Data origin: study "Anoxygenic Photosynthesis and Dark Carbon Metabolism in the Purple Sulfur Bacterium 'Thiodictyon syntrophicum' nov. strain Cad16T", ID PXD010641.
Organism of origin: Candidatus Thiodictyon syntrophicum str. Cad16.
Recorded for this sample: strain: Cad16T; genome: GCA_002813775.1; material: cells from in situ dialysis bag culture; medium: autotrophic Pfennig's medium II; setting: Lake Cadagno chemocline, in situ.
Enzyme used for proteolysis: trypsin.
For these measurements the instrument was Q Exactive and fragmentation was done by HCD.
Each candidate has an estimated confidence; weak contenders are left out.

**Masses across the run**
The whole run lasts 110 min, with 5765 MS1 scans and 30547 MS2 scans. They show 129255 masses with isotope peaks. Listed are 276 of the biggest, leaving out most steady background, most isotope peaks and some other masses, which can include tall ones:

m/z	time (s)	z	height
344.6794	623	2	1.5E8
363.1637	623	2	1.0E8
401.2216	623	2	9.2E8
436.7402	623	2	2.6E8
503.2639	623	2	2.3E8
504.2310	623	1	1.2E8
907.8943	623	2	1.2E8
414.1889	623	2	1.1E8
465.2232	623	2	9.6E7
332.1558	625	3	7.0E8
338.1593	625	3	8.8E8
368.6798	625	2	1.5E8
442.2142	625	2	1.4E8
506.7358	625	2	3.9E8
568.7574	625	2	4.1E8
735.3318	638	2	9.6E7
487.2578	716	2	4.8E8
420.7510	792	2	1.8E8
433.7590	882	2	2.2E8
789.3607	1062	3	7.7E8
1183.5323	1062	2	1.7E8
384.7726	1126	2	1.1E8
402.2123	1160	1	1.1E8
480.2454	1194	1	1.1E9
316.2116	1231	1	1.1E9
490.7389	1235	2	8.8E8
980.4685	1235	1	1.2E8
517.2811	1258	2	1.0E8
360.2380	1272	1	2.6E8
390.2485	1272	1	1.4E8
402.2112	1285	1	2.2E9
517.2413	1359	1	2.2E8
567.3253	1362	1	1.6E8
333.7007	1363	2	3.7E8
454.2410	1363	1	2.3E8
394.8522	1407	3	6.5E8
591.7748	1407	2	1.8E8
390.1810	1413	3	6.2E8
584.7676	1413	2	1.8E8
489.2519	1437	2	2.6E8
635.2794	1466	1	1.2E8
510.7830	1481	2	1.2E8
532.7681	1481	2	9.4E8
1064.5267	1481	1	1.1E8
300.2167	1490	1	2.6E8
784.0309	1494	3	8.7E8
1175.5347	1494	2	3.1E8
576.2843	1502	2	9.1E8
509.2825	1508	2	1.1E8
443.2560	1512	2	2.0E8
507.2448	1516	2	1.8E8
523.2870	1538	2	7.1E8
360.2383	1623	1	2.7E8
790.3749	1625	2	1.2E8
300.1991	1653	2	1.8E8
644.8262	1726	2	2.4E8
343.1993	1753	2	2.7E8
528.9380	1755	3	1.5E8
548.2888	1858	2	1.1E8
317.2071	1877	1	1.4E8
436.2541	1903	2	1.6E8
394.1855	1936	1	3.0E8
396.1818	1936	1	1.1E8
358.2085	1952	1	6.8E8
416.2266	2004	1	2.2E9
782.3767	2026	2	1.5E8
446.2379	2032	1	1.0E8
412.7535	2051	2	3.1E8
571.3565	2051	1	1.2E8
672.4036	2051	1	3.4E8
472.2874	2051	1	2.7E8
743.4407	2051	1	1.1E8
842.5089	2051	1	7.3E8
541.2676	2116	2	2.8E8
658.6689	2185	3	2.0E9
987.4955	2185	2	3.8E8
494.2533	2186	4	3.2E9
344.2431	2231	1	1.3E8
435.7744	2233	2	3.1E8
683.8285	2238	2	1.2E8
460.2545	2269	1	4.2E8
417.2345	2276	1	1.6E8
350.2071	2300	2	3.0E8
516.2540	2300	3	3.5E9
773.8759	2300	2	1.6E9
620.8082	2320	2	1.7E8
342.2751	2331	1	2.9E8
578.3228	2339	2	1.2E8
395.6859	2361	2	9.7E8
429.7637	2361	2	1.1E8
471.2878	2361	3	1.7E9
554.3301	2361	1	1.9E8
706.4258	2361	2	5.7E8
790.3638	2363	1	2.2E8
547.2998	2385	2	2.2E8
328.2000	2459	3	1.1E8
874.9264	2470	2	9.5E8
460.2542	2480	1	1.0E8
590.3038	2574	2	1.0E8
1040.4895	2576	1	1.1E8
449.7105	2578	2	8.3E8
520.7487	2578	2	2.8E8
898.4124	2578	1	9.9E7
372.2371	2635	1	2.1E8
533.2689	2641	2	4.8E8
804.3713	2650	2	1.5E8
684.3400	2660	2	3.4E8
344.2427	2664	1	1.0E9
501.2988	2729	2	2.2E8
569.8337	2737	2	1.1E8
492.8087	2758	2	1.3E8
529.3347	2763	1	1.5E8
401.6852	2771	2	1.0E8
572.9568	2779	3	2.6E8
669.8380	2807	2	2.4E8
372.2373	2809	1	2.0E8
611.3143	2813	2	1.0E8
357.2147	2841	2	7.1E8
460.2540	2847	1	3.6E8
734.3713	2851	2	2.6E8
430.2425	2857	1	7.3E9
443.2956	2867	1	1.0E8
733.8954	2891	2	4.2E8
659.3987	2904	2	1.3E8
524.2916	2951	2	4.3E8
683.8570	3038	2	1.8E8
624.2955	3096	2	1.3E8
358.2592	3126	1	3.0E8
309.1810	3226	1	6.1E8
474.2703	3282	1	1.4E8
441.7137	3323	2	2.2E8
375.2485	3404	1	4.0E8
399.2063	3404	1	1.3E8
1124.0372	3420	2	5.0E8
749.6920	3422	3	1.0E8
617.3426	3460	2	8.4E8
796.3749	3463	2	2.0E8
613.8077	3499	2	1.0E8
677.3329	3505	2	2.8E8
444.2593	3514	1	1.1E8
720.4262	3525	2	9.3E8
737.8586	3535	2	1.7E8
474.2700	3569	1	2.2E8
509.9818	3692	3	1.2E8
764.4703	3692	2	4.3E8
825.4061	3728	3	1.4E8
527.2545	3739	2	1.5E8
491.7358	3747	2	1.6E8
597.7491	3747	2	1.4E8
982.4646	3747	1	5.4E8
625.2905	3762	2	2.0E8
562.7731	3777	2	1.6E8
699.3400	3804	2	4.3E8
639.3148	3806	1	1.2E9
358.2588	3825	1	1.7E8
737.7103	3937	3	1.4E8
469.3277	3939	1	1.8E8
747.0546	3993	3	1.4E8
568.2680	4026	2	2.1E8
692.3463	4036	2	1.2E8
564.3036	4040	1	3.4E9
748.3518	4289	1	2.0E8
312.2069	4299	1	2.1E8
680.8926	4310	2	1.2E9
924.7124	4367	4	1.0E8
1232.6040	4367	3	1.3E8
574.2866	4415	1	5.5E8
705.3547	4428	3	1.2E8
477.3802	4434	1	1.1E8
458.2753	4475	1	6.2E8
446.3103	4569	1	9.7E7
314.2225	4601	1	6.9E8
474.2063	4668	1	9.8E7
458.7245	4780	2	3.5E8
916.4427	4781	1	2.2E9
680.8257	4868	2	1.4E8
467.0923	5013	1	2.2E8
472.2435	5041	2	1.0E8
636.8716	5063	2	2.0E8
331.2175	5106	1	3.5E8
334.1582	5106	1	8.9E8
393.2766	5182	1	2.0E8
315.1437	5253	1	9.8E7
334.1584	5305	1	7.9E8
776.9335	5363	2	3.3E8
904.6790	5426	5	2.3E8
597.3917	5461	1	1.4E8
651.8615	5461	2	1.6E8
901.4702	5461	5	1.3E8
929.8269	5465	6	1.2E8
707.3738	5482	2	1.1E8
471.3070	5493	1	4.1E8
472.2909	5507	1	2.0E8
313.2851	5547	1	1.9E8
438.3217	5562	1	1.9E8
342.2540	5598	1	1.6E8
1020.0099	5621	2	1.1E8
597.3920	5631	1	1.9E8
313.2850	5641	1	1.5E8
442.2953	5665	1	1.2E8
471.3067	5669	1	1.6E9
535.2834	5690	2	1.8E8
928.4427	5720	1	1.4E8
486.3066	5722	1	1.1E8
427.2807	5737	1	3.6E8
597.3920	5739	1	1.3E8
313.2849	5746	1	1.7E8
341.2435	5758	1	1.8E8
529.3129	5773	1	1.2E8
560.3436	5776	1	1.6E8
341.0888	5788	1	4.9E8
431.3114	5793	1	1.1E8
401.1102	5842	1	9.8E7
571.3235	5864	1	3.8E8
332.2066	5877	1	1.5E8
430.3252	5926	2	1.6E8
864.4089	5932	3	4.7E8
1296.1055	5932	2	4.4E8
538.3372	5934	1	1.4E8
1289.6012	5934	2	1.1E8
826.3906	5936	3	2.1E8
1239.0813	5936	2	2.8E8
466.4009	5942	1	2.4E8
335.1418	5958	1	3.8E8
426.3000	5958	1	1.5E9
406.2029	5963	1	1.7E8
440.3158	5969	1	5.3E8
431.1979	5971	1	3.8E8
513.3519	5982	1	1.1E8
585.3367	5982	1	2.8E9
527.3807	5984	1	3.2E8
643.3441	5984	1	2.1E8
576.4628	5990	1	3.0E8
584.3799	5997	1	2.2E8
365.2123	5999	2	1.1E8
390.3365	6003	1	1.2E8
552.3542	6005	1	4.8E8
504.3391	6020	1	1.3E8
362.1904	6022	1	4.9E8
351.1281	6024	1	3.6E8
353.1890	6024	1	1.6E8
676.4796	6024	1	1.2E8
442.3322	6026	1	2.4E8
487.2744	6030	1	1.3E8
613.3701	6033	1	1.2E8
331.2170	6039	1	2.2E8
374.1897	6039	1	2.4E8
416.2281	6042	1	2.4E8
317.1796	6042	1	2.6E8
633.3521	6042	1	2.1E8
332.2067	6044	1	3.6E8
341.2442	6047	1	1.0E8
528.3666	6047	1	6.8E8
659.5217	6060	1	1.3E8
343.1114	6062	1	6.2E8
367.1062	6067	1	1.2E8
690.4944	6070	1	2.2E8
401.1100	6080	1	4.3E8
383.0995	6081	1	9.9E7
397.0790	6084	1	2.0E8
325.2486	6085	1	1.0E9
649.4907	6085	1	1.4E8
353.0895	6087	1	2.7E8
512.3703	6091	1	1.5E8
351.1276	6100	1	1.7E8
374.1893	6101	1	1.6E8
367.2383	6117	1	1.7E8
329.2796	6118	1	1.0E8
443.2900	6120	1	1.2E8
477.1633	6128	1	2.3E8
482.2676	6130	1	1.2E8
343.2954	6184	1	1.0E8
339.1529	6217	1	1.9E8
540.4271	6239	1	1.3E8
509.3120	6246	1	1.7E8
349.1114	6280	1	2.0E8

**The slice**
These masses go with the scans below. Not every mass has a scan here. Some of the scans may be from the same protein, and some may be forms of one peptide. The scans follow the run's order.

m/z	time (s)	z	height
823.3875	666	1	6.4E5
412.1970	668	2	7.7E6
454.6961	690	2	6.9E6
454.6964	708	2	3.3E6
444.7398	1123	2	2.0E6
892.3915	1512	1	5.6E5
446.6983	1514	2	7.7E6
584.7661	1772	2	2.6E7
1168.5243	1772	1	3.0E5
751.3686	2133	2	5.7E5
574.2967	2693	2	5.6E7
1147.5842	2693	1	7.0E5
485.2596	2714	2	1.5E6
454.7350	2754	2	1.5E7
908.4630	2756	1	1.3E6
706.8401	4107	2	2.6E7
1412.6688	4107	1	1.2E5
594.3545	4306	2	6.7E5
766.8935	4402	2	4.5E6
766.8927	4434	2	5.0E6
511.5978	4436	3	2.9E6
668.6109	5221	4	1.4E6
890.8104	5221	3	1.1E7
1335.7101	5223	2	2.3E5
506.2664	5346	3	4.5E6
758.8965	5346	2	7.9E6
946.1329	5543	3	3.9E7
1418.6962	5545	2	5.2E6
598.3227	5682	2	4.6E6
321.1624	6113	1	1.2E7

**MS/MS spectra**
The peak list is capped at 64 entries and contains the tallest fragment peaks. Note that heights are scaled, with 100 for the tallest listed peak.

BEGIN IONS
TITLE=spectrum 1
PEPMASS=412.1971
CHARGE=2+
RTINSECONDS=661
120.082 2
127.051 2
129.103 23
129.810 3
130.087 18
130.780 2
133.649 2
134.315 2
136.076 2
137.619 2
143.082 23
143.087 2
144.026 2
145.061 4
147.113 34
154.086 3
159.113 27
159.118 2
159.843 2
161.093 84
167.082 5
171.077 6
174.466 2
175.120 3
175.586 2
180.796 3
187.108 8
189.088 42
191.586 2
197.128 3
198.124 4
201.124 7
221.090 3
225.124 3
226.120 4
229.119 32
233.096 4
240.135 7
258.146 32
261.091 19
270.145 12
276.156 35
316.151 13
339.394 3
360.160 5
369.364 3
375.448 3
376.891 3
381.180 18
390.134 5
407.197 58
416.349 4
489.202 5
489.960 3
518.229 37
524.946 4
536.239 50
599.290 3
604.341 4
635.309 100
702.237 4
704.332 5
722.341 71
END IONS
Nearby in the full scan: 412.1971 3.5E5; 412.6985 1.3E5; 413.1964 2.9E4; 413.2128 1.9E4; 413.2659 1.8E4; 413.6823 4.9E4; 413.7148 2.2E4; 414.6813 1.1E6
Possible peptides:
1. TSVEMEK, probability 99%
Marked peaks:
147.113	y1
276.156	y2
407.197	y3
536.239	y4
635.309	y5
722.341	y6
189.088	b2
129.103	y1-H2O
130.087	y1-NH3
258.146	y2-H2O
518.229	y4-H2O
704.332	y6-H2O
171.077	b2-H2O
270.145	b3-H2O
161.093	a2
159.113	int(SV-CO)
187.108	int(SV)
201.124	int(VE-CO)
229.119	int(VE)
233.096	int(EM-CO)
261.091	int(EM)
316.151	int(SVE)
360.160	int(VEM)
390.134	int(EME)
489.202	int(VEME)

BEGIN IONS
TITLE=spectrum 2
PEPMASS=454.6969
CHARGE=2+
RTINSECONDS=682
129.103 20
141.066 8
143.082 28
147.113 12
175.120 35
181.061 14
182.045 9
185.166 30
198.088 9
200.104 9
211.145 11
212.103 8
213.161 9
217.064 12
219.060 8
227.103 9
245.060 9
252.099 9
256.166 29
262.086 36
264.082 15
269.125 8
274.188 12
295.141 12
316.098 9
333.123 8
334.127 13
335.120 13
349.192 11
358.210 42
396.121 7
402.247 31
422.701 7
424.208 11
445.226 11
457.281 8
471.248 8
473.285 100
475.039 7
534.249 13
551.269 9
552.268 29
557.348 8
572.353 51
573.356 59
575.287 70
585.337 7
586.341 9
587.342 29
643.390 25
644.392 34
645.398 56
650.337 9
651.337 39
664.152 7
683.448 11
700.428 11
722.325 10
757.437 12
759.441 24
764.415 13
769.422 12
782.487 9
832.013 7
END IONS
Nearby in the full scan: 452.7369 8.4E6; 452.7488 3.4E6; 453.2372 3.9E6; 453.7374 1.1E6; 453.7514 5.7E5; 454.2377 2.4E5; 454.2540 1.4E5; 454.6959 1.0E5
Possible peptides:
1. ADM(+15.99)PEMAK, probability 90%
Marked peaks:
147.113	y1
349.192	y3
575.287	y5
722.325	y6
129.103	y1-H2O
316.098	b3-H2O

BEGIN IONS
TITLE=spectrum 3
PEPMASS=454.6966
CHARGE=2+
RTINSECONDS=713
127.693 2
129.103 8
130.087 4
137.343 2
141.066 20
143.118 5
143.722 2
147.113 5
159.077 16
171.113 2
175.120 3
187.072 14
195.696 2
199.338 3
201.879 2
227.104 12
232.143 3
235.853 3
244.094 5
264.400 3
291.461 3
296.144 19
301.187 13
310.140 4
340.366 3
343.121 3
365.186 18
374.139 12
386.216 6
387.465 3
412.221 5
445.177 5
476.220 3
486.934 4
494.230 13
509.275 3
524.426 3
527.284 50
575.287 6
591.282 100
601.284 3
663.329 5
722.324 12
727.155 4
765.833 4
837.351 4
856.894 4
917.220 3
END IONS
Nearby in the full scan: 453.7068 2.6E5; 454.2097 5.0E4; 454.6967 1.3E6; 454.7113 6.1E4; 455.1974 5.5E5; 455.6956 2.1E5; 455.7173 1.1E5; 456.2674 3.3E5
Possible peptides:
1. ADMPEM(+15.99)AK, probability 99%
Marked peaks:
147.113	y1
365.186	y3
494.230	y4
591.282	y5
296.144	y5++
722.324	y6
837.351	y7
187.072	b2
129.103	y1-H2O
130.087	y1-NH3
301.187	y3-CH4SO
476.220	y4-H2O
527.284	y5-CH4SO
159.077	a2
227.104	int(PE)
374.139	int(PEM(+15.99))
445.177	int(PEM(+15.99)A)

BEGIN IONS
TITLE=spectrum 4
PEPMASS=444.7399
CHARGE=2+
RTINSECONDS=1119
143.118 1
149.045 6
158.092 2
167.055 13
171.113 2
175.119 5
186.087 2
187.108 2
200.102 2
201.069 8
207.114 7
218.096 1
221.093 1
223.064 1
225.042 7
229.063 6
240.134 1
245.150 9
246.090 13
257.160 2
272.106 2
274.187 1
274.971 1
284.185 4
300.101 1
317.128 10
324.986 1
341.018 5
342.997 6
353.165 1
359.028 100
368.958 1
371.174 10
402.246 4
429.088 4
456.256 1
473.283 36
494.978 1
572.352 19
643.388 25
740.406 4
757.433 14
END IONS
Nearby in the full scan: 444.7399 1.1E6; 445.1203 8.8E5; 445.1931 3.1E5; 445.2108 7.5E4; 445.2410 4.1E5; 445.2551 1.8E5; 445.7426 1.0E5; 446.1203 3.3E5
Possible peptides:
1. MNAVAQVR, probability 99%
Marked peaks:
175.119	y1
274.187	y2
402.246	y3
473.283	y4
572.352	y5
643.388	y6
757.433	y7
246.090	b2
317.128	b3
158.092	y1-NH3
257.160	y2-NH3
456.256	y4-NH3
740.406	y7-NH3
229.063	b2-NH3
300.101	b3-NH3
218.096	a2
143.118	int(AV-CO)
171.113	int(AV)
186.087	int(NA)
200.102	int(AQ)

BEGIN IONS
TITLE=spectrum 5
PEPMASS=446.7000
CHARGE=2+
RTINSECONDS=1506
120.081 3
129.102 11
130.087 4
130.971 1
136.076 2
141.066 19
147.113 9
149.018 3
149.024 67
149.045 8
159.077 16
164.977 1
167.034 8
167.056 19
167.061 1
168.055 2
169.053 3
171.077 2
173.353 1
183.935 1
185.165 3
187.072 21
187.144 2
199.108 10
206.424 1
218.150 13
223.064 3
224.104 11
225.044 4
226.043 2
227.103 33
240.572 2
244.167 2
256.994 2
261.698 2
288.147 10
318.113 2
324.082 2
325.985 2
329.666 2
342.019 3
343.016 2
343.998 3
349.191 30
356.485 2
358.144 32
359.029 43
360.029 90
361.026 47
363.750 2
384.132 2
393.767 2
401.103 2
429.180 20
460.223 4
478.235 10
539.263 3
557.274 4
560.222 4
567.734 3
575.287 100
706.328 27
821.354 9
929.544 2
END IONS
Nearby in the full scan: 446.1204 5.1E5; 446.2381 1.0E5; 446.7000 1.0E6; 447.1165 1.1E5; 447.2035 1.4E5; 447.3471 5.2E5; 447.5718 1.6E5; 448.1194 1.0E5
Relative to scan 3, this peptide measures about 15.99 Da lighter. Shared peaks include that scan's b2 and y1. Shifted by that mass, divided by the ion's charge: scan 3's y3 to 349.191, y4 to 478.235, y5 to 575.287, y5++ to 288.147, y6 to 706.328.
Possible peptides:
1. ADMPEMAK, probability 99%
Marked peaks:
147.113	y1
218.150	y2
349.191	y3
478.235	y4
575.287	y5
288.147	y5++
706.328	y6
821.354	y7
187.072	b2
318.113	b3
129.102	y1-H2O
130.087	y1-NH3
460.223	y4-H2O
557.274	y5-H2O
159.077	a2
358.144	int(MPE)
429.180	int(PEMA)

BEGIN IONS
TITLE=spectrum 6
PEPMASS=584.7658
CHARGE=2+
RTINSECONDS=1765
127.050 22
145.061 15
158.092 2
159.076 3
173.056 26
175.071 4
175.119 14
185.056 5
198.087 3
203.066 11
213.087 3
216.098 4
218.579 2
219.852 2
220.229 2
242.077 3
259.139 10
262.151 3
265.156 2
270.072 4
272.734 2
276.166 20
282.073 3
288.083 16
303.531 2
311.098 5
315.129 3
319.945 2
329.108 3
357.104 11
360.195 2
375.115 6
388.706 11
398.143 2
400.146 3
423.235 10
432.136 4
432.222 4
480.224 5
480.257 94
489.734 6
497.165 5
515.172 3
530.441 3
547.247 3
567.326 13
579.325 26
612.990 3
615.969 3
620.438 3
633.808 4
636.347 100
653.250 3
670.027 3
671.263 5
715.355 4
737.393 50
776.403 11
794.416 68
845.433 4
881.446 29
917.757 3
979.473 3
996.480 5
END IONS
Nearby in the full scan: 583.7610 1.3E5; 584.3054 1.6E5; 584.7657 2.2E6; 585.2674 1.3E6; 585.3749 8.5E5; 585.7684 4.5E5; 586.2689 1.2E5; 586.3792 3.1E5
Possible peptides:
1. GDDSGTGVGFTR, probability 99%
Marked peaks:
175.119	y1
276.166	y2
423.235	y3
480.257	y4
579.325	y5
636.347	y6
737.393	y7
794.416	y8
881.446	y9
996.480	y10
173.056	b2
288.083	b3
375.115	b4
432.136	b5
158.092	y1-NH3
259.139	y2-NH3
360.195	y7-H2O++
776.403	y8-H2O
388.706	y8-H2O++
432.222	y9-H2O++
489.734	y10-H2O++
547.247	y11-H2O++
270.072	b3-H2O
357.104	b4-H2O
515.172	b6-H2O
671.263	b8-H2O
145.061	a2
159.076	int(GT)
175.071	int(DS-CO)
185.056	int(DS-H2O)
198.087	int(GTG-H2O)
203.066	int(DS)
216.098	int(GTG)

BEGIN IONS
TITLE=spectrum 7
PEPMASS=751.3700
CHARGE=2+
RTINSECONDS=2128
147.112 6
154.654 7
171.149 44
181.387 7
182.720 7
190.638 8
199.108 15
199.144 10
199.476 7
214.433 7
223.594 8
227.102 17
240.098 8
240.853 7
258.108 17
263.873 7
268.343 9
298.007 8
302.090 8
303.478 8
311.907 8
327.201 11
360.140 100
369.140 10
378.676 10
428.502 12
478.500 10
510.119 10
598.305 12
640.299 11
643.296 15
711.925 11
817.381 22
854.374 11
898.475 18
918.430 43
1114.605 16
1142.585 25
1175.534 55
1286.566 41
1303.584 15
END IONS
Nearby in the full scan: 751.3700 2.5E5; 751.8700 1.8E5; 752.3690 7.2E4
Possible peptides:
1. VVQEQTGRPFPED, probability 99%
Marked peaks:
360.140	y3
817.381	y7
918.430	y8
1175.534	y10
1303.584	y11
199.144	b2
327.201	b3
898.475	b8
1142.585	b10
1286.566	y11-NH3
643.296	y11-H2O++
171.149	a2
1114.605	a10
199.108	int(PE-CO)
227.102	int(PE)
240.098	int(QE-H2O)
258.108	int(QE)

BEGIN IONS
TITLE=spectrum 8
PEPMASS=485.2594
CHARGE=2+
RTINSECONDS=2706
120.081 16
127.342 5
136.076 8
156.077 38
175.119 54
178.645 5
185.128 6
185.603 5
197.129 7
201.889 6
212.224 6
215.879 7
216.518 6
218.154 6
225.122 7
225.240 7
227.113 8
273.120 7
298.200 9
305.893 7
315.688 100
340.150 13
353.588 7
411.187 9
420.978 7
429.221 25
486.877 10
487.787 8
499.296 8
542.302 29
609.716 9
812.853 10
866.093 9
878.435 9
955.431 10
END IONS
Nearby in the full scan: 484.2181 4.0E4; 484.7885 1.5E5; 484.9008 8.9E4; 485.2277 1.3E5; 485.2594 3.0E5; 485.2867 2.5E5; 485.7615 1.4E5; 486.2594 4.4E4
Possible peptides:
1. (-17.03)-QLDALRDR, probability 65%
Marked peaks:
175.119	y1
315.688	y5++
225.122	b2
340.150	b3
411.187	b4
273.120	y2-NH3
429.221	y3-NH3
542.302	y4-NH3
197.129	a2
185.128	int(AL)

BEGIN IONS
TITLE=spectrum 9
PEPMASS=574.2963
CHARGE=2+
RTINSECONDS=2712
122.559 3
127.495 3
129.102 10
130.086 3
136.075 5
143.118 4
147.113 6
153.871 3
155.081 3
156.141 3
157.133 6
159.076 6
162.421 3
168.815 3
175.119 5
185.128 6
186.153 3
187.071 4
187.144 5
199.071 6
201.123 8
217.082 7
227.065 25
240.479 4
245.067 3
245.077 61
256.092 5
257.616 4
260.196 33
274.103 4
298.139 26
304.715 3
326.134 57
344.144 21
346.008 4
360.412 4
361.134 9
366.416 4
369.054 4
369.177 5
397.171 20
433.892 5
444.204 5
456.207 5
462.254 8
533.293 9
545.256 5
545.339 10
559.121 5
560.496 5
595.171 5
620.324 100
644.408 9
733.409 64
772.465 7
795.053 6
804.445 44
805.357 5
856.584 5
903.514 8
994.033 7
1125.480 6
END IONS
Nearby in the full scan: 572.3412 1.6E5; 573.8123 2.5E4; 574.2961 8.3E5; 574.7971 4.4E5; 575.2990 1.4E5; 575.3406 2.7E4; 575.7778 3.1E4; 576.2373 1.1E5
Possible peptides:
1. EDVALSASDLK, probability 99%
Marked peaks:
147.113	y1
260.196	y2
462.254	y4
533.293	y5
620.324	y6
733.409	y7
804.445	y8
903.514	y9
245.077	b2
344.144	b3
129.102	y1-H2O
130.086	y1-NH3
227.065	b2-H2O
326.134	b3-H2O
397.171	b4-H2O
217.082	a2
157.133	int(AL-CO)
159.076	int(SA)
185.128	int(AL)
201.123	int(LS)
256.092	int(ASD-H2O)
274.103	int(ASD)
361.134	int(SASD)

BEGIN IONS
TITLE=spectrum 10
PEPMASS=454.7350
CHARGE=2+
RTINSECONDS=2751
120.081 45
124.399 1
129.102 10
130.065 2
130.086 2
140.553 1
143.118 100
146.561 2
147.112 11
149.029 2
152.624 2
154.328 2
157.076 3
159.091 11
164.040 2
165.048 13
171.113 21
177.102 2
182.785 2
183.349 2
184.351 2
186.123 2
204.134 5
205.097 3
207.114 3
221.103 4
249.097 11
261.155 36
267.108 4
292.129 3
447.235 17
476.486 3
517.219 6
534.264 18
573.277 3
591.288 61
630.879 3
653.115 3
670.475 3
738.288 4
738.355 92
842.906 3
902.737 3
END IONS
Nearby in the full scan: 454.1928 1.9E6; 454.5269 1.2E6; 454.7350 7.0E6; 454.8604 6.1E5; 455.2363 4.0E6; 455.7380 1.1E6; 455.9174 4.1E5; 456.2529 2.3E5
Possible peptides:
1. AVFGSWGGK, probability 99%
Marked peaks:
147.112	y1
204.134	y2
261.155	y3
447.235	y4
534.264	y5
591.288	y6
738.355	y7
171.113	b2
129.102	y1-H2O
130.086	y1-NH3
186.123	y2-H2O
573.277	y6-H2O
143.118	a2
177.102	int(FG-CO)
205.097	int(FG)
292.129	int(FGS)
120.081	imm. F
159.091	imm. W

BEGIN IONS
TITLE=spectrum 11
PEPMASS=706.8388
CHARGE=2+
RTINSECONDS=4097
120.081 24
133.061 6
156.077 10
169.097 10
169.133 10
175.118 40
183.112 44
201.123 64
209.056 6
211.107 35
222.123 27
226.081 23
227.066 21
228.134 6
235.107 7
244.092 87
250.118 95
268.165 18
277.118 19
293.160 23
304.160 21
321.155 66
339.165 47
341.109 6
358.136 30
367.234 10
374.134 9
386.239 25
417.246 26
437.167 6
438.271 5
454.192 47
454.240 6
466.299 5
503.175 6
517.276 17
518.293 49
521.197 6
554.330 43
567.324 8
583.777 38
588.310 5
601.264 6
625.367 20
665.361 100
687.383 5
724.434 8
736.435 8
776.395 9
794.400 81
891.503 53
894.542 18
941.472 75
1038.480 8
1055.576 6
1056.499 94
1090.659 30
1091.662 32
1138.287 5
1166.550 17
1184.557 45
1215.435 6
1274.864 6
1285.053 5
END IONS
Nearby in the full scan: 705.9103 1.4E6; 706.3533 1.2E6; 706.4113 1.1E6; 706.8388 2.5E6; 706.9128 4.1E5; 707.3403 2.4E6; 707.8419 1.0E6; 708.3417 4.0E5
Possible peptides:
1. EVQDFEFTIER, probability 99%
Marked peaks:
175.118	y1
304.160	y2
417.246	y3
518.293	y4
665.361	y5
794.400	y6
941.472	y7
1056.499	y8
1184.557	y9
776.395	y6-H2O
1038.480	y8-H2O
1166.550	y9-H2O
583.777	y9-H2O++
211.107	b2-H2O
339.165	b3-H2O
454.192	b4-H2O
601.264	b5-H2O
201.123	a2
228.134	int(VQ)
244.092	int(QD)
277.118	int(FE)
120.081	imm. F

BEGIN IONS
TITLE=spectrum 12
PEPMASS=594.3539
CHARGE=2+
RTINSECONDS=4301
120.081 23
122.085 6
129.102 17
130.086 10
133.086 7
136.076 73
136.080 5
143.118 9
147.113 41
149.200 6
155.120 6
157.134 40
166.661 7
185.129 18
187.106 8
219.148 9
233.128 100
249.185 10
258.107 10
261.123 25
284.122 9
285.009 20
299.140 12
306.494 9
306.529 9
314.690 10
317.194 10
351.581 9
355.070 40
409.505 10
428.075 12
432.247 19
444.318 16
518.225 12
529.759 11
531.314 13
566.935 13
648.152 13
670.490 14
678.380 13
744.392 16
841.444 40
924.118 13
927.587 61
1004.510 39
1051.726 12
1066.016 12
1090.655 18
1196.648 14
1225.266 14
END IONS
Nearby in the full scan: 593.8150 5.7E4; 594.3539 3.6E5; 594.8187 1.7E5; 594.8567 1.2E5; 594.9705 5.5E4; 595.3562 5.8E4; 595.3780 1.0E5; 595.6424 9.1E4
Possible peptides:
1. PYEQLLIAIK, probability 98%
Marked peaks:
147.113	y1
444.318	y4
670.490	y6
927.587	y8
1090.655	y9
261.123	b2
518.225	b4
744.392	b6
129.102	y1-H2O
130.086	y1-NH3
233.128	a2
157.134	int(IA-CO)
185.129	int(IA)
258.107	int(EQ)
136.076	imm. Y

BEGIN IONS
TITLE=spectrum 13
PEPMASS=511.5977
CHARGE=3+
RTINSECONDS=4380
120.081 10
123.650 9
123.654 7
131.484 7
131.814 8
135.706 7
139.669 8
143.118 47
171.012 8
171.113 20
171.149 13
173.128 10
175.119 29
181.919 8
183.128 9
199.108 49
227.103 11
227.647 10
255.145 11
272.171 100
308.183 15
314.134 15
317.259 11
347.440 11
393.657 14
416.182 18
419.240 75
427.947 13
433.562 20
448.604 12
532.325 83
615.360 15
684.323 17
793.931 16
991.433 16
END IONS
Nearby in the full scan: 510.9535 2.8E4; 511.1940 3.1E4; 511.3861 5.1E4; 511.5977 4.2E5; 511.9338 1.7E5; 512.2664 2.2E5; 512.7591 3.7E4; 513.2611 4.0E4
Possible peptides:
1. VAPESLEQM(+15.99)LFPR, probability 90%
Marked peaks:
175.119	y1
272.171	y2
419.240	y3
532.325	y4
171.113	b2
255.145	y2-NH3
615.360	y5-CH4SO
143.118	a2
199.108	int(PE-CO)
227.103	int(PE)
314.134	int(PES)
684.323	int(PESLEQ)
120.081	imm. F

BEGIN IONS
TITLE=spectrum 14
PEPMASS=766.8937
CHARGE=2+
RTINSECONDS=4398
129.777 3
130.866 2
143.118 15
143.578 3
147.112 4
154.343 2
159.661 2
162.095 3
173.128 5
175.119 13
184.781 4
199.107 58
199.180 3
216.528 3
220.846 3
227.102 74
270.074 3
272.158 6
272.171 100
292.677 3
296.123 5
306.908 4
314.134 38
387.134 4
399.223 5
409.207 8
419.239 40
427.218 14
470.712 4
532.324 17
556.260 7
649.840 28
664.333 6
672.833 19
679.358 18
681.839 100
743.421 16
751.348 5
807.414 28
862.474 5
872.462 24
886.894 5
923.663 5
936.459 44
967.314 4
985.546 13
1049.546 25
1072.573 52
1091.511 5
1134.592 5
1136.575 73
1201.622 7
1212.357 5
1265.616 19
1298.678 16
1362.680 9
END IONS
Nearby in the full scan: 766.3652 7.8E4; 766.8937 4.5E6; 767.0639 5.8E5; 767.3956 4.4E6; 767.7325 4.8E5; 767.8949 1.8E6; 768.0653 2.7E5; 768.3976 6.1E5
Same neutral mass as scan 13, in a different charge state and at about the same time. Recurring here: scan 13's y1, y2, y3 and y4.
Possible peptides:
1. VAPESLEQM(+15.99)LFPR, probability 99%
Marked peaks:
175.119	y1
272.171	y2
419.239	y3
532.324	y4
679.358	y5
807.414	y6
936.459	y7
1049.546	y8
1136.575	y9
1265.616	y10
1362.680	y11
681.839	y11++
743.421	y6-CH4SO
872.462	y7-CH4SO
985.546	y8-CH4SO
1072.573	y9-CH4SO
1201.622	y10-CH4SO
1298.678	y11-CH4SO
649.840	y11-CH4SO++
672.833	y11-H2O++
143.118	a2
199.107	int(PE-CO)
227.102	int(PE)
296.123	int(PES-H2O)
314.134	int(PES)
427.218	int(PESL)
556.260	int(PESLE)

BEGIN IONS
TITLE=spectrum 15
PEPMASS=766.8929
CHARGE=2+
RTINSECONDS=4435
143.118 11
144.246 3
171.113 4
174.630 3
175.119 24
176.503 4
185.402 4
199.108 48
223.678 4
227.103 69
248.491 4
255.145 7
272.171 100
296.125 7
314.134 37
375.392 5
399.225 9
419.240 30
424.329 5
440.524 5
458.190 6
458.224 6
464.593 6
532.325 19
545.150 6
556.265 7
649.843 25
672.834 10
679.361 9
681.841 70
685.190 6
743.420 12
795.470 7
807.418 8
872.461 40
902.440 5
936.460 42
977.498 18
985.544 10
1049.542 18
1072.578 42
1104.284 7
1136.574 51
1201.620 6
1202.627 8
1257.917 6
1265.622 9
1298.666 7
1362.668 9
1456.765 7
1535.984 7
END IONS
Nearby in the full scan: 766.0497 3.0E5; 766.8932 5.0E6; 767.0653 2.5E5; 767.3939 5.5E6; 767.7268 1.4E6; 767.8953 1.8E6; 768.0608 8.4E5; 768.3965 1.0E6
Same neutral mass as scan 13, in a different charge state. The peaks in common include that scan's b2, y1, y2, y3 and y4.
Possible peptides:
1. VAPESLEQM(+15.99)LFPR, probability 99%
Marked peaks:
175.119	y1
272.171	y2
419.240	y3
532.325	y4
679.361	y5
807.418	y6
936.460	y7
1049.542	y8
1136.574	y9
1265.622	y10
1362.668	y11
681.841	y11++
171.113	b2
255.145	y2-NH3
743.420	y6-CH4SO
872.461	y7-CH4SO
985.544	y8-CH4SO
1072.578	y9-CH4SO
1201.620	y10-CH4SO
649.843	y11-CH4SO++
672.834	y11-H2O++
143.118	a2
199.108	int(PE-CO)
227.103	int(PE)
296.125	int(PES-H2O)
314.134	int(PES)
458.224	int(SLEQ)
556.265	int(PESLE)
1202.627	y10-CH4SO isotope

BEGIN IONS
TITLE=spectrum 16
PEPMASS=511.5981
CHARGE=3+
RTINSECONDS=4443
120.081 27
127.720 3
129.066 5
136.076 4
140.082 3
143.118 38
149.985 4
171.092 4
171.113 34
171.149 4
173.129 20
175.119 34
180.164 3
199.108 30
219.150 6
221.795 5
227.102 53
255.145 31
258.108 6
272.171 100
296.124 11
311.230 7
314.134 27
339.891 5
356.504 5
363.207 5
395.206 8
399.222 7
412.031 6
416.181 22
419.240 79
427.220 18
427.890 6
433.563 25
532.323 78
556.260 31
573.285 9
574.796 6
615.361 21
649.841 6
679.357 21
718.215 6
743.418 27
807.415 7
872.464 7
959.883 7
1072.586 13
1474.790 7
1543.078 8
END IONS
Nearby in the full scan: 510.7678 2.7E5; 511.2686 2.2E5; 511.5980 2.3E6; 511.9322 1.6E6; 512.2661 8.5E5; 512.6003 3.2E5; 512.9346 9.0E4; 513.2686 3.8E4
Same neutral mass as scan 14, in a different charge state. Recurring here: scan 14's y1, y2, y3, y4, y5 and y6.
Possible peptides:
1. VAPESLEQM(+15.99)LFPR, probability 99%
Marked peaks:
175.119	y1
272.171	y2
419.240	y3
532.323	y4
679.357	y5
807.415	y6
171.113	b2
255.145	y2-NH3
615.361	y5-CH4SO
743.418	y6-CH4SO
872.464	y7-CH4SO
143.118	a2
199.108	int(PE-CO)
227.102	int(PE)
258.108	int(EQ)
296.124	int(PES-H2O)
314.134	int(PES)
427.220	int(PESL)
556.260	int(PESLE)
120.081	imm. F

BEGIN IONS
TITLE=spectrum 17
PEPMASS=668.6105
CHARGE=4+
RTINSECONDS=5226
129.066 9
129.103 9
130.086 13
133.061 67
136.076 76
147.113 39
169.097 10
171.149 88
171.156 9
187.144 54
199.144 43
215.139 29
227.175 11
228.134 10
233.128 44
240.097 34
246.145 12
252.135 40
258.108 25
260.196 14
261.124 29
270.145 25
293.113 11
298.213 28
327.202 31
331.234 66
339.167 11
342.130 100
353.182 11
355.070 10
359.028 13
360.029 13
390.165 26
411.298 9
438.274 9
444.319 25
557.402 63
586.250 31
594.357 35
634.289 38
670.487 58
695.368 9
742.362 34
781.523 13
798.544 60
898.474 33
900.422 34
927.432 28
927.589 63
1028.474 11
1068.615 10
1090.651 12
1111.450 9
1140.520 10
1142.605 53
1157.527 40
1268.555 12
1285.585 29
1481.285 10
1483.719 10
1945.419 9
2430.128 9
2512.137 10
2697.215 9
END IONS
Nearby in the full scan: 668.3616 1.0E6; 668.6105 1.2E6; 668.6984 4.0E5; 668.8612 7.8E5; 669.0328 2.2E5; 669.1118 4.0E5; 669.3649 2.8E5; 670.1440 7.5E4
Possible peptides:
1. VVQEQTGRPFPEDPYEQLLIAIK at M+1, probability 99%
Marked peaks:
147.113	y1
260.196	y2
331.234	y3
444.319	y4
557.402	y5
670.487	y6
798.544	y7
927.589	y8
1090.651	y9
594.357	y10++
199.144	b2
327.202	b3
898.474	b8
1142.605	b10
1483.719	b13
129.103	y1-H2O
130.086	y1-NH3
781.523	y7-NH3
171.149	a2
227.175	int(LL)
228.134	int(VQ)
233.128	int(PY-CO)
240.097	int(QE-H2O)
258.108	int(QE)
261.124	int(PY)
293.113	int(YE)
298.213	int(LIA)
342.130	int(PED)
390.165	int(PYE)
411.298	int(LLIA)
586.250	int(PFPED)
136.076	imm. Y

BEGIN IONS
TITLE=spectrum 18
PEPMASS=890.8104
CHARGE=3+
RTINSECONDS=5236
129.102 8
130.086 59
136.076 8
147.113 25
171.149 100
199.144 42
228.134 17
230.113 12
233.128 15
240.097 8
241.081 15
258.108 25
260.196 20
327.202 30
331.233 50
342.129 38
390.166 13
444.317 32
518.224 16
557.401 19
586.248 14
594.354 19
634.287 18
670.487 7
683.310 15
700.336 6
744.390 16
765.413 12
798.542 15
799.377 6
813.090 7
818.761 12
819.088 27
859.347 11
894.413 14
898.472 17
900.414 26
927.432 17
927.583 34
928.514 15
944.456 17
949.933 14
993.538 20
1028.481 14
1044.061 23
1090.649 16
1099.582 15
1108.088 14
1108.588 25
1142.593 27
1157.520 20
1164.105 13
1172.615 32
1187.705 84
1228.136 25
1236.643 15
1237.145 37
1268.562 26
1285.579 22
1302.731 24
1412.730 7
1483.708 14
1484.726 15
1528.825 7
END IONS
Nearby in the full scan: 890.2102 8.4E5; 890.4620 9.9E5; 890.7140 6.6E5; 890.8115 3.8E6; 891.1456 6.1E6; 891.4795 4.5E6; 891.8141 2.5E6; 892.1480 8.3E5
Against scan 7, this peptide measures about 1168.68 Da heavier. The peaks in common include scan 7's b2, b3, b8 and b10. Moved by the same mass: scan 7's y3 to 1528.825 (y13 here).
Possible peptides:
1. VVQEQTGRPFPEDPYEQLLIAIK, probability 99%
Marked peaks:
147.113	y1
260.196	y2
331.233	y3
444.317	y4
557.401	y5
670.487	y6
798.542	y7
927.583	y8
1090.649	y9
1187.705	y10
594.354	y10++
1302.731	y11
1528.825	y13
993.538	y17++
1044.061	y18++
1108.088	y19++
1172.615	y20++
1236.643	y21++
199.144	b2
327.202	b3
898.472	b8
1142.593	b10
1483.708	b13
129.102	y1-H2O
130.086	y1-NH3
1099.582	y19-NH3++
1164.105	y20-NH3++
1228.136	y21-NH3++
171.149	a2
228.134	int(VQ)
230.113	int(QT)
240.097	int(QE-H2O)
258.108	int(QE)
342.129	int(PED)
390.166	int(PYE)
518.224	int(PYEQ)
586.248	int(PFPED)
744.390	int(PYEQLL)
136.076	imm. Y
1108.588	y19++ isotope
1237.145	y21++ isotope

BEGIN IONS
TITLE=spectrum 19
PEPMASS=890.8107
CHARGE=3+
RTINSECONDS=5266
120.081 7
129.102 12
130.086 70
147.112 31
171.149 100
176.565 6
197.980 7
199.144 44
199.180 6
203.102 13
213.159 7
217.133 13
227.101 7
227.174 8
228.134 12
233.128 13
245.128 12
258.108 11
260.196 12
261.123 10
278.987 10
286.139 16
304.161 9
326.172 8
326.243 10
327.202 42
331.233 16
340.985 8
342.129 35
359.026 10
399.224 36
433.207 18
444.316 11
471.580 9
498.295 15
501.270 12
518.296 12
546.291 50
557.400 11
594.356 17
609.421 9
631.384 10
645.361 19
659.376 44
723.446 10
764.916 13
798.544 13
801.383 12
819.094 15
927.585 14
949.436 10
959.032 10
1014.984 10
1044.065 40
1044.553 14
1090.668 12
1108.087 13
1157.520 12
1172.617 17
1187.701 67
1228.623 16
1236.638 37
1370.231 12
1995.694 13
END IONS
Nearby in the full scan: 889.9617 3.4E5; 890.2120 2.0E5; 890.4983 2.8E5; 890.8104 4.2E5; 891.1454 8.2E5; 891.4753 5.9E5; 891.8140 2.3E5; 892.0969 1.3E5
The same precursor as scan 18. Shared peaks include that scan's y7, y8, y10, y10++, y18++, y19++, y20++ and y21++.
Possible peptides:
1. VVQEQTGRPFPEDPYEQLLIAIK, probability 99%
Marked peaks:
147.112	y1
260.196	y2
331.233	y3
444.316	y4
557.400	y5
798.544	y7
927.585	y8
1187.701	y10
594.356	y10++
764.916	y13++
1044.065	y18++
1108.087	y19++
1172.617	y20++
1236.638	y21++
199.144	b2
327.202	b3
129.102	y1-H2O
130.086	y1-NH3
171.149	a2
199.180	int(LL-CO)
217.133	int(PF-CO)
227.101	int(PE)
227.174	int(LL)
228.134	int(VQ)
233.128	int(PY-CO)
245.128	int(PF)
258.108	int(QE)
261.123	int(PY)
342.129	int(PED)
120.081	imm. F

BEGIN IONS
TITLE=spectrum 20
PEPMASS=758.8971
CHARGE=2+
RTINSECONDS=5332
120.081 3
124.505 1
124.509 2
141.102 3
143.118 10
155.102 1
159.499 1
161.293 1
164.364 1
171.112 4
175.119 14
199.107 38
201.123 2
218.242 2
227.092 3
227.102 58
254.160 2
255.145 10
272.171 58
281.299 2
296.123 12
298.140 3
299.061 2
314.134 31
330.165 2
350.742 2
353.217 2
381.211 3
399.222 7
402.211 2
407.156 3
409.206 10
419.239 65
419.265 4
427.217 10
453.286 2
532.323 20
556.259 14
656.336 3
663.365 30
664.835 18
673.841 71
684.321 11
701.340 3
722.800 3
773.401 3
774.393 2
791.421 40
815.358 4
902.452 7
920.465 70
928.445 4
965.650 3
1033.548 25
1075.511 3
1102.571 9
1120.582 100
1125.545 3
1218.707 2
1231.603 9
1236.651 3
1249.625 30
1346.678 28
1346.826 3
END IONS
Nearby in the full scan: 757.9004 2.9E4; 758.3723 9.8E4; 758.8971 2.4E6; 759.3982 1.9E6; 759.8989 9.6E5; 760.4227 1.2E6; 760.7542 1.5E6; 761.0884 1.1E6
Relative to scan 15, this peptide measures about 15.99 Da lighter. The peaks in common include scan 15's b2, y1, y2, y3 and y4. Shifted by that mass: scan 15's y5 to 663.365, y6 to 791.421, y7 to 920.465, y8 to 1033.548, y9 to 1120.582.
Possible peptides:
1. VAPESLEQMLFPR, probability 99%
Marked peaks:
175.119	y1
272.171	y2
419.239	y3
532.323	y4
663.365	y5
791.421	y6
920.465	y7
1033.548	y8
1120.582	y9
1249.625	y10
1346.678	y11
673.841	y11++
171.112	b2
254.160	y2-H2O
255.145	y2-NH3
402.211	y3-NH3
774.393	y6-NH3
902.452	y7-H2O
1102.571	y9-H2O
1231.603	y10-H2O
664.835	y11-H2O++
143.118	a2
199.107	int(PE-CO)
201.123	int(SL)
227.102	int(PE)
296.123	int(PES-H2O)
298.140	int(APE)
314.134	int(PES)
330.165	int(ESL)
427.217	int(PESL)
556.259	int(PESLE)
684.321	int(PESLEQ)
120.081	imm. F

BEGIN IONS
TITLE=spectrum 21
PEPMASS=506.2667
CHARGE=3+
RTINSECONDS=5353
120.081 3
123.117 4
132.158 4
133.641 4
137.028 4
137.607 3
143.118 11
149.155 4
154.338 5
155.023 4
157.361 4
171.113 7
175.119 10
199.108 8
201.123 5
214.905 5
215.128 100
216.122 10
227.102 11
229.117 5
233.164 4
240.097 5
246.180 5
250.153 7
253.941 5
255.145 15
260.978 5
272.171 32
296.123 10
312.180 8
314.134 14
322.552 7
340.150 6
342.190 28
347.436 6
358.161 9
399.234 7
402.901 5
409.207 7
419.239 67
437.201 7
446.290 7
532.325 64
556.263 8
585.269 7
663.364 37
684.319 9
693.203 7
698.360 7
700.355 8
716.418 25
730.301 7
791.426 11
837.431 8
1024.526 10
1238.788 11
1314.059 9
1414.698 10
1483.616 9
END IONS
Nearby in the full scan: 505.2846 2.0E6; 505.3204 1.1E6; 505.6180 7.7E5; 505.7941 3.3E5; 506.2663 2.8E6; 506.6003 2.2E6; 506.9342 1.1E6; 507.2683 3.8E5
Same neutral mass as scan 20, in a different charge state and at about the same time. Shared peaks include that scan's b2, y1, y2, y3, y4, y5 and y6.
Possible peptides:
1. VAPESLEQMLFPR, probability 99%
Marked peaks:
175.119	y1
272.171	y2
419.239	y3
532.325	y4
663.364	y5
791.426	y6
171.113	b2
255.145	y2-NH3
700.355	y12-H2O++
250.153	b3-H2O
143.118	a2
296.123	int(PES-H2O)
314.134	int(PES)
556.263	int(PESLE)
684.319	int(PESLEQ)
120.081	imm. F

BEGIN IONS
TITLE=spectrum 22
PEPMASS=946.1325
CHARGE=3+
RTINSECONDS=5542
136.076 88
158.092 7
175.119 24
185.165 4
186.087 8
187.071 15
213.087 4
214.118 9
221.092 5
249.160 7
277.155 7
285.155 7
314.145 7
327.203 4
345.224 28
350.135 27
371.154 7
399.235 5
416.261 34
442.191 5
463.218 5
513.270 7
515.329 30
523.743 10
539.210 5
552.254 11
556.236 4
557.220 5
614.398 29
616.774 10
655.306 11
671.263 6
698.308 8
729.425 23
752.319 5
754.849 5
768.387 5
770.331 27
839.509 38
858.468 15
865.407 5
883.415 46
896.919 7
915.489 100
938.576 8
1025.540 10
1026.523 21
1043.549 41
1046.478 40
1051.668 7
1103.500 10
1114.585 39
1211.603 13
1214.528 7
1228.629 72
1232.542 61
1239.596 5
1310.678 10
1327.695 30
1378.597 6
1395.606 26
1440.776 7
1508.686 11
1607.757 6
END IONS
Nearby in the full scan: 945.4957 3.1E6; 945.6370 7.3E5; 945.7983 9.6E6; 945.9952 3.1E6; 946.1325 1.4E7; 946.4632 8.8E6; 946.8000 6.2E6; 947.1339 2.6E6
Possible peptides:
1. DPGTGENVLYGEYLVNAQGEDVVAGIR at M+1, probability 80%
2. PDGTGENVLYGEYLVNAQGEDVVAGIR at M+1, probability 15%
The order of two neighbouring residues is in doubt.
Marked peaks (best match):
175.119	y1
345.224	y3
416.261	y4
515.329	y5
614.398	y6
729.425	y7
858.468	y8
915.489	y9
1043.549	y10
1114.585	y11
1228.629	y12
1327.695	y13
1440.776	y14
213.087	b2
371.154	b4
557.220	b6
671.263	b7
770.331	b8
883.415	b9
1046.478	b10
1103.500	b11
1232.542	b12
1395.606	b13
1508.686	b14
1607.757	b15
158.092	y1-NH3
399.235	y4-NH3
1025.540	y10-H2O
1026.523	y10-NH3
513.270	y10-H2O++
1211.603	y12-NH3
1310.678	y13-NH3
539.210	b6-H2O
752.319	b8-H2O
865.407	b9-H2O
1214.528	b12-H2O
186.087	int(NA)
187.071	int(GE)
214.118	int(NV)
221.092	int(YG)
249.160	int(LY-CO)
277.155	int(LY)
285.155	int(VNA)
314.145	int(NAQ)
327.203	int(NVL)
350.135	int(YGE)
442.191	int(PGTGE)
463.218	int(LYGE)
556.236	int(PGTGEN)
136.076	imm. Y

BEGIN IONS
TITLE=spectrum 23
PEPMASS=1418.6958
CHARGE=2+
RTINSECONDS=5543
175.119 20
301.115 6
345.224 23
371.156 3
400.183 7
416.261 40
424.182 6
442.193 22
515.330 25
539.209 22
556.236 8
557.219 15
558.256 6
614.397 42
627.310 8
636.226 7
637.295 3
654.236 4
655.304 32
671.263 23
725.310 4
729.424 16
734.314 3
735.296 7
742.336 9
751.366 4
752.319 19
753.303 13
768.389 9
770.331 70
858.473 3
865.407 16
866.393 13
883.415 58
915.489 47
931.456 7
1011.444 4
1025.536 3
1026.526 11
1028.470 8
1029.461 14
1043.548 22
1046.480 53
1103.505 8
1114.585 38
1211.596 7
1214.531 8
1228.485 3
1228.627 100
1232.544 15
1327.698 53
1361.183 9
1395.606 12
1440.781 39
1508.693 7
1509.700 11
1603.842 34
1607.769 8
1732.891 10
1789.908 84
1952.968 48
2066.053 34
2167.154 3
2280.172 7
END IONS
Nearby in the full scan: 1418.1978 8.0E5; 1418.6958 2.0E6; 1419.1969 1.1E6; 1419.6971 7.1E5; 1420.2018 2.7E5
Possible peptides:
1. DPGTGENVLYGEYLVNAQGEDVVAGIR at M+1, probability 99%
Marked peaks:
175.119	y1
345.224	y3
416.261	y4
515.330	y5
614.397	y6
729.424	y7
858.473	y8
915.489	y9
1043.548	y10
1114.585	y11
1228.627	y12
1327.698	y13
1440.781	y14
1603.842	y15
1732.891	y16
1789.908	y17
1952.968	y18
2066.053	y19
371.156	b4
557.219	b6
671.263	b7
770.331	b8
883.415	b9
1046.480	b10
1103.505	b11
1232.544	b12
1395.606	b13
1508.693	b14
1607.769	b15
1025.536	y10-H2O
1026.526	y10-NH3
1211.596	y12-NH3
539.209	b6-H2O
654.236	b7-NH3
752.319	b8-H2O
753.303	b8-NH3
865.407	b9-H2O
866.393	b9-NH3
1028.470	b10-H2O
1029.461	b10-NH3
1214.531	b12-H2O
742.336	a8
301.115	int(GEN)
400.183	int(GENV)
442.193	int(PGTGE)
556.236	int(PGTGEN)
1509.700	b14 isotope

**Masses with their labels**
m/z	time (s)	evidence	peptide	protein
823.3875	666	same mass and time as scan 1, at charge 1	TSVEMEK	Pyruvate, phosphate dikinase (A0A2K8U4G1)
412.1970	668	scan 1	TSVEMEK	Pyruvate, phosphate dikinase (A0A2K8U4G1)
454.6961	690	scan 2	ADM(+15.99)PEMAK	Pyruvate, phosphate dikinase (A0A2K8U4G1)
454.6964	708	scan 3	ADMPEM(+15.99)AK	Pyruvate, phosphate dikinase (A0A2K8U4G1)
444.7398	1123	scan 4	MNAVAQVR	Pyruvate, phosphate dikinase (A0A2K8U4G1)
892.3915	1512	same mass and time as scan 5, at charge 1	ADMPEMAK	Pyruvate, phosphate dikinase (A0A2K8U4G1)
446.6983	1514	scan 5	ADMPEMAK	Pyruvate, phosphate dikinase (A0A2K8U4G1)
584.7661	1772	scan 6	GDDSGTGVGFTR	Pyruvate, phosphate dikinase (A0A2K8U4G1)
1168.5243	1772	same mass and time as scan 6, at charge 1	GDDSGTGVGFTR	Pyruvate, phosphate dikinase (A0A2K8U4G1)
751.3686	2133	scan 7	VVQEQTGRPFPED	Pyruvate, phosphate dikinase (A0A2K8U4G1)
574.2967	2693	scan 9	EDVALSASDLK	Pyruvate, phosphate dikinase (A0A2K8U4G1)
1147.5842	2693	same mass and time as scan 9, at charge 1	EDVALSASDLK	Pyruvate, phosphate dikinase (A0A2K8U4G1)
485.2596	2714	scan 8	(-17.03)-QLDALRDR (uncertain)	Pyruvate, phosphate dikinase (A0A2K8U4G1), if the peptide is right
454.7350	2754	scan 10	AVFGSWGGK	Pyruvate, phosphate dikinase (A0A2K8U4G1)
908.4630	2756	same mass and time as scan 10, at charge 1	AVFGSWGGK	Pyruvate, phosphate dikinase (A0A2K8U4G1)
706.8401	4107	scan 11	EVQDFEFTIER	Pyruvate, phosphate dikinase (A0A2K8U4G1)
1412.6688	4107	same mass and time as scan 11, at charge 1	EVQDFEFTIER	Pyruvate, phosphate dikinase (A0A2K8U4G1)
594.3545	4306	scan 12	PYEQLLIAIK	Pyruvate, phosphate dikinase (A0A2K8U4G1)
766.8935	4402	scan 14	VAPESLEQM(+15.99)LFPR	Pyruvate, phosphate dikinase (A0A2K8U4G1)
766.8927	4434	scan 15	VAPESLEQM(+15.99)LFPR	Pyruvate, phosphate dikinase (A0A2K8U4G1)
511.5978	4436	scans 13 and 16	VAPESLEQM(+15.99)LFPR	Pyruvate, phosphate dikinase (A0A2K8U4G1)
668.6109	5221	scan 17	VVQEQTGRPFPEDPYEQLLIAIK at M+1	Pyruvate, phosphate dikinase (A0A2K8U4G1)
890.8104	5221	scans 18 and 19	VVQEQTGRPFPEDPYEQLLIAIK	Pyruvate, phosphate dikinase (A0A2K8U4G1)
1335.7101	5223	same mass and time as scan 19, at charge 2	VVQEQTGRPFPEDPYEQLLIAIK	Pyruvate, phosphate dikinase (A0A2K8U4G1)
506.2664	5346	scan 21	VAPESLEQMLFPR	Pyruvate, phosphate dikinase (A0A2K8U4G1)
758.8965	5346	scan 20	VAPESLEQMLFPR	Pyruvate, phosphate dikinase (A0A2K8U4G1)
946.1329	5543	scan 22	DPGTGENVLYGEYLVNAQGEDVVAGIR at M+1 (uncertain)	Pyruvate, phosphate dikinase (A0A2K8U4G1), if the peptide is right
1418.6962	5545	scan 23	DPGTGENVLYGEYLVNAQGEDVVAGIR at M+1	Pyruvate, phosphate dikinase (A0A2K8U4G1)
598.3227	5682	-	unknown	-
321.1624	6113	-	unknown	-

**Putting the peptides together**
- Scans 1, 2, 3, 4, 5, 6, 7, 9, 10, 11, 12, 13, 14, 15, 16, 17, 18, 19, 20, 21 and 23: 12 peptides of Pyruvate, phosphate dikinase (THSYN_04510, A0A2K8U4G1, Candidatus Thiodictyon). These scans cover residues 172-182, 191-222, 254-292, 302-309, 324-334, 347-361 and 374-386 of its 925 residues. Scans 8 and 22 may belong here too.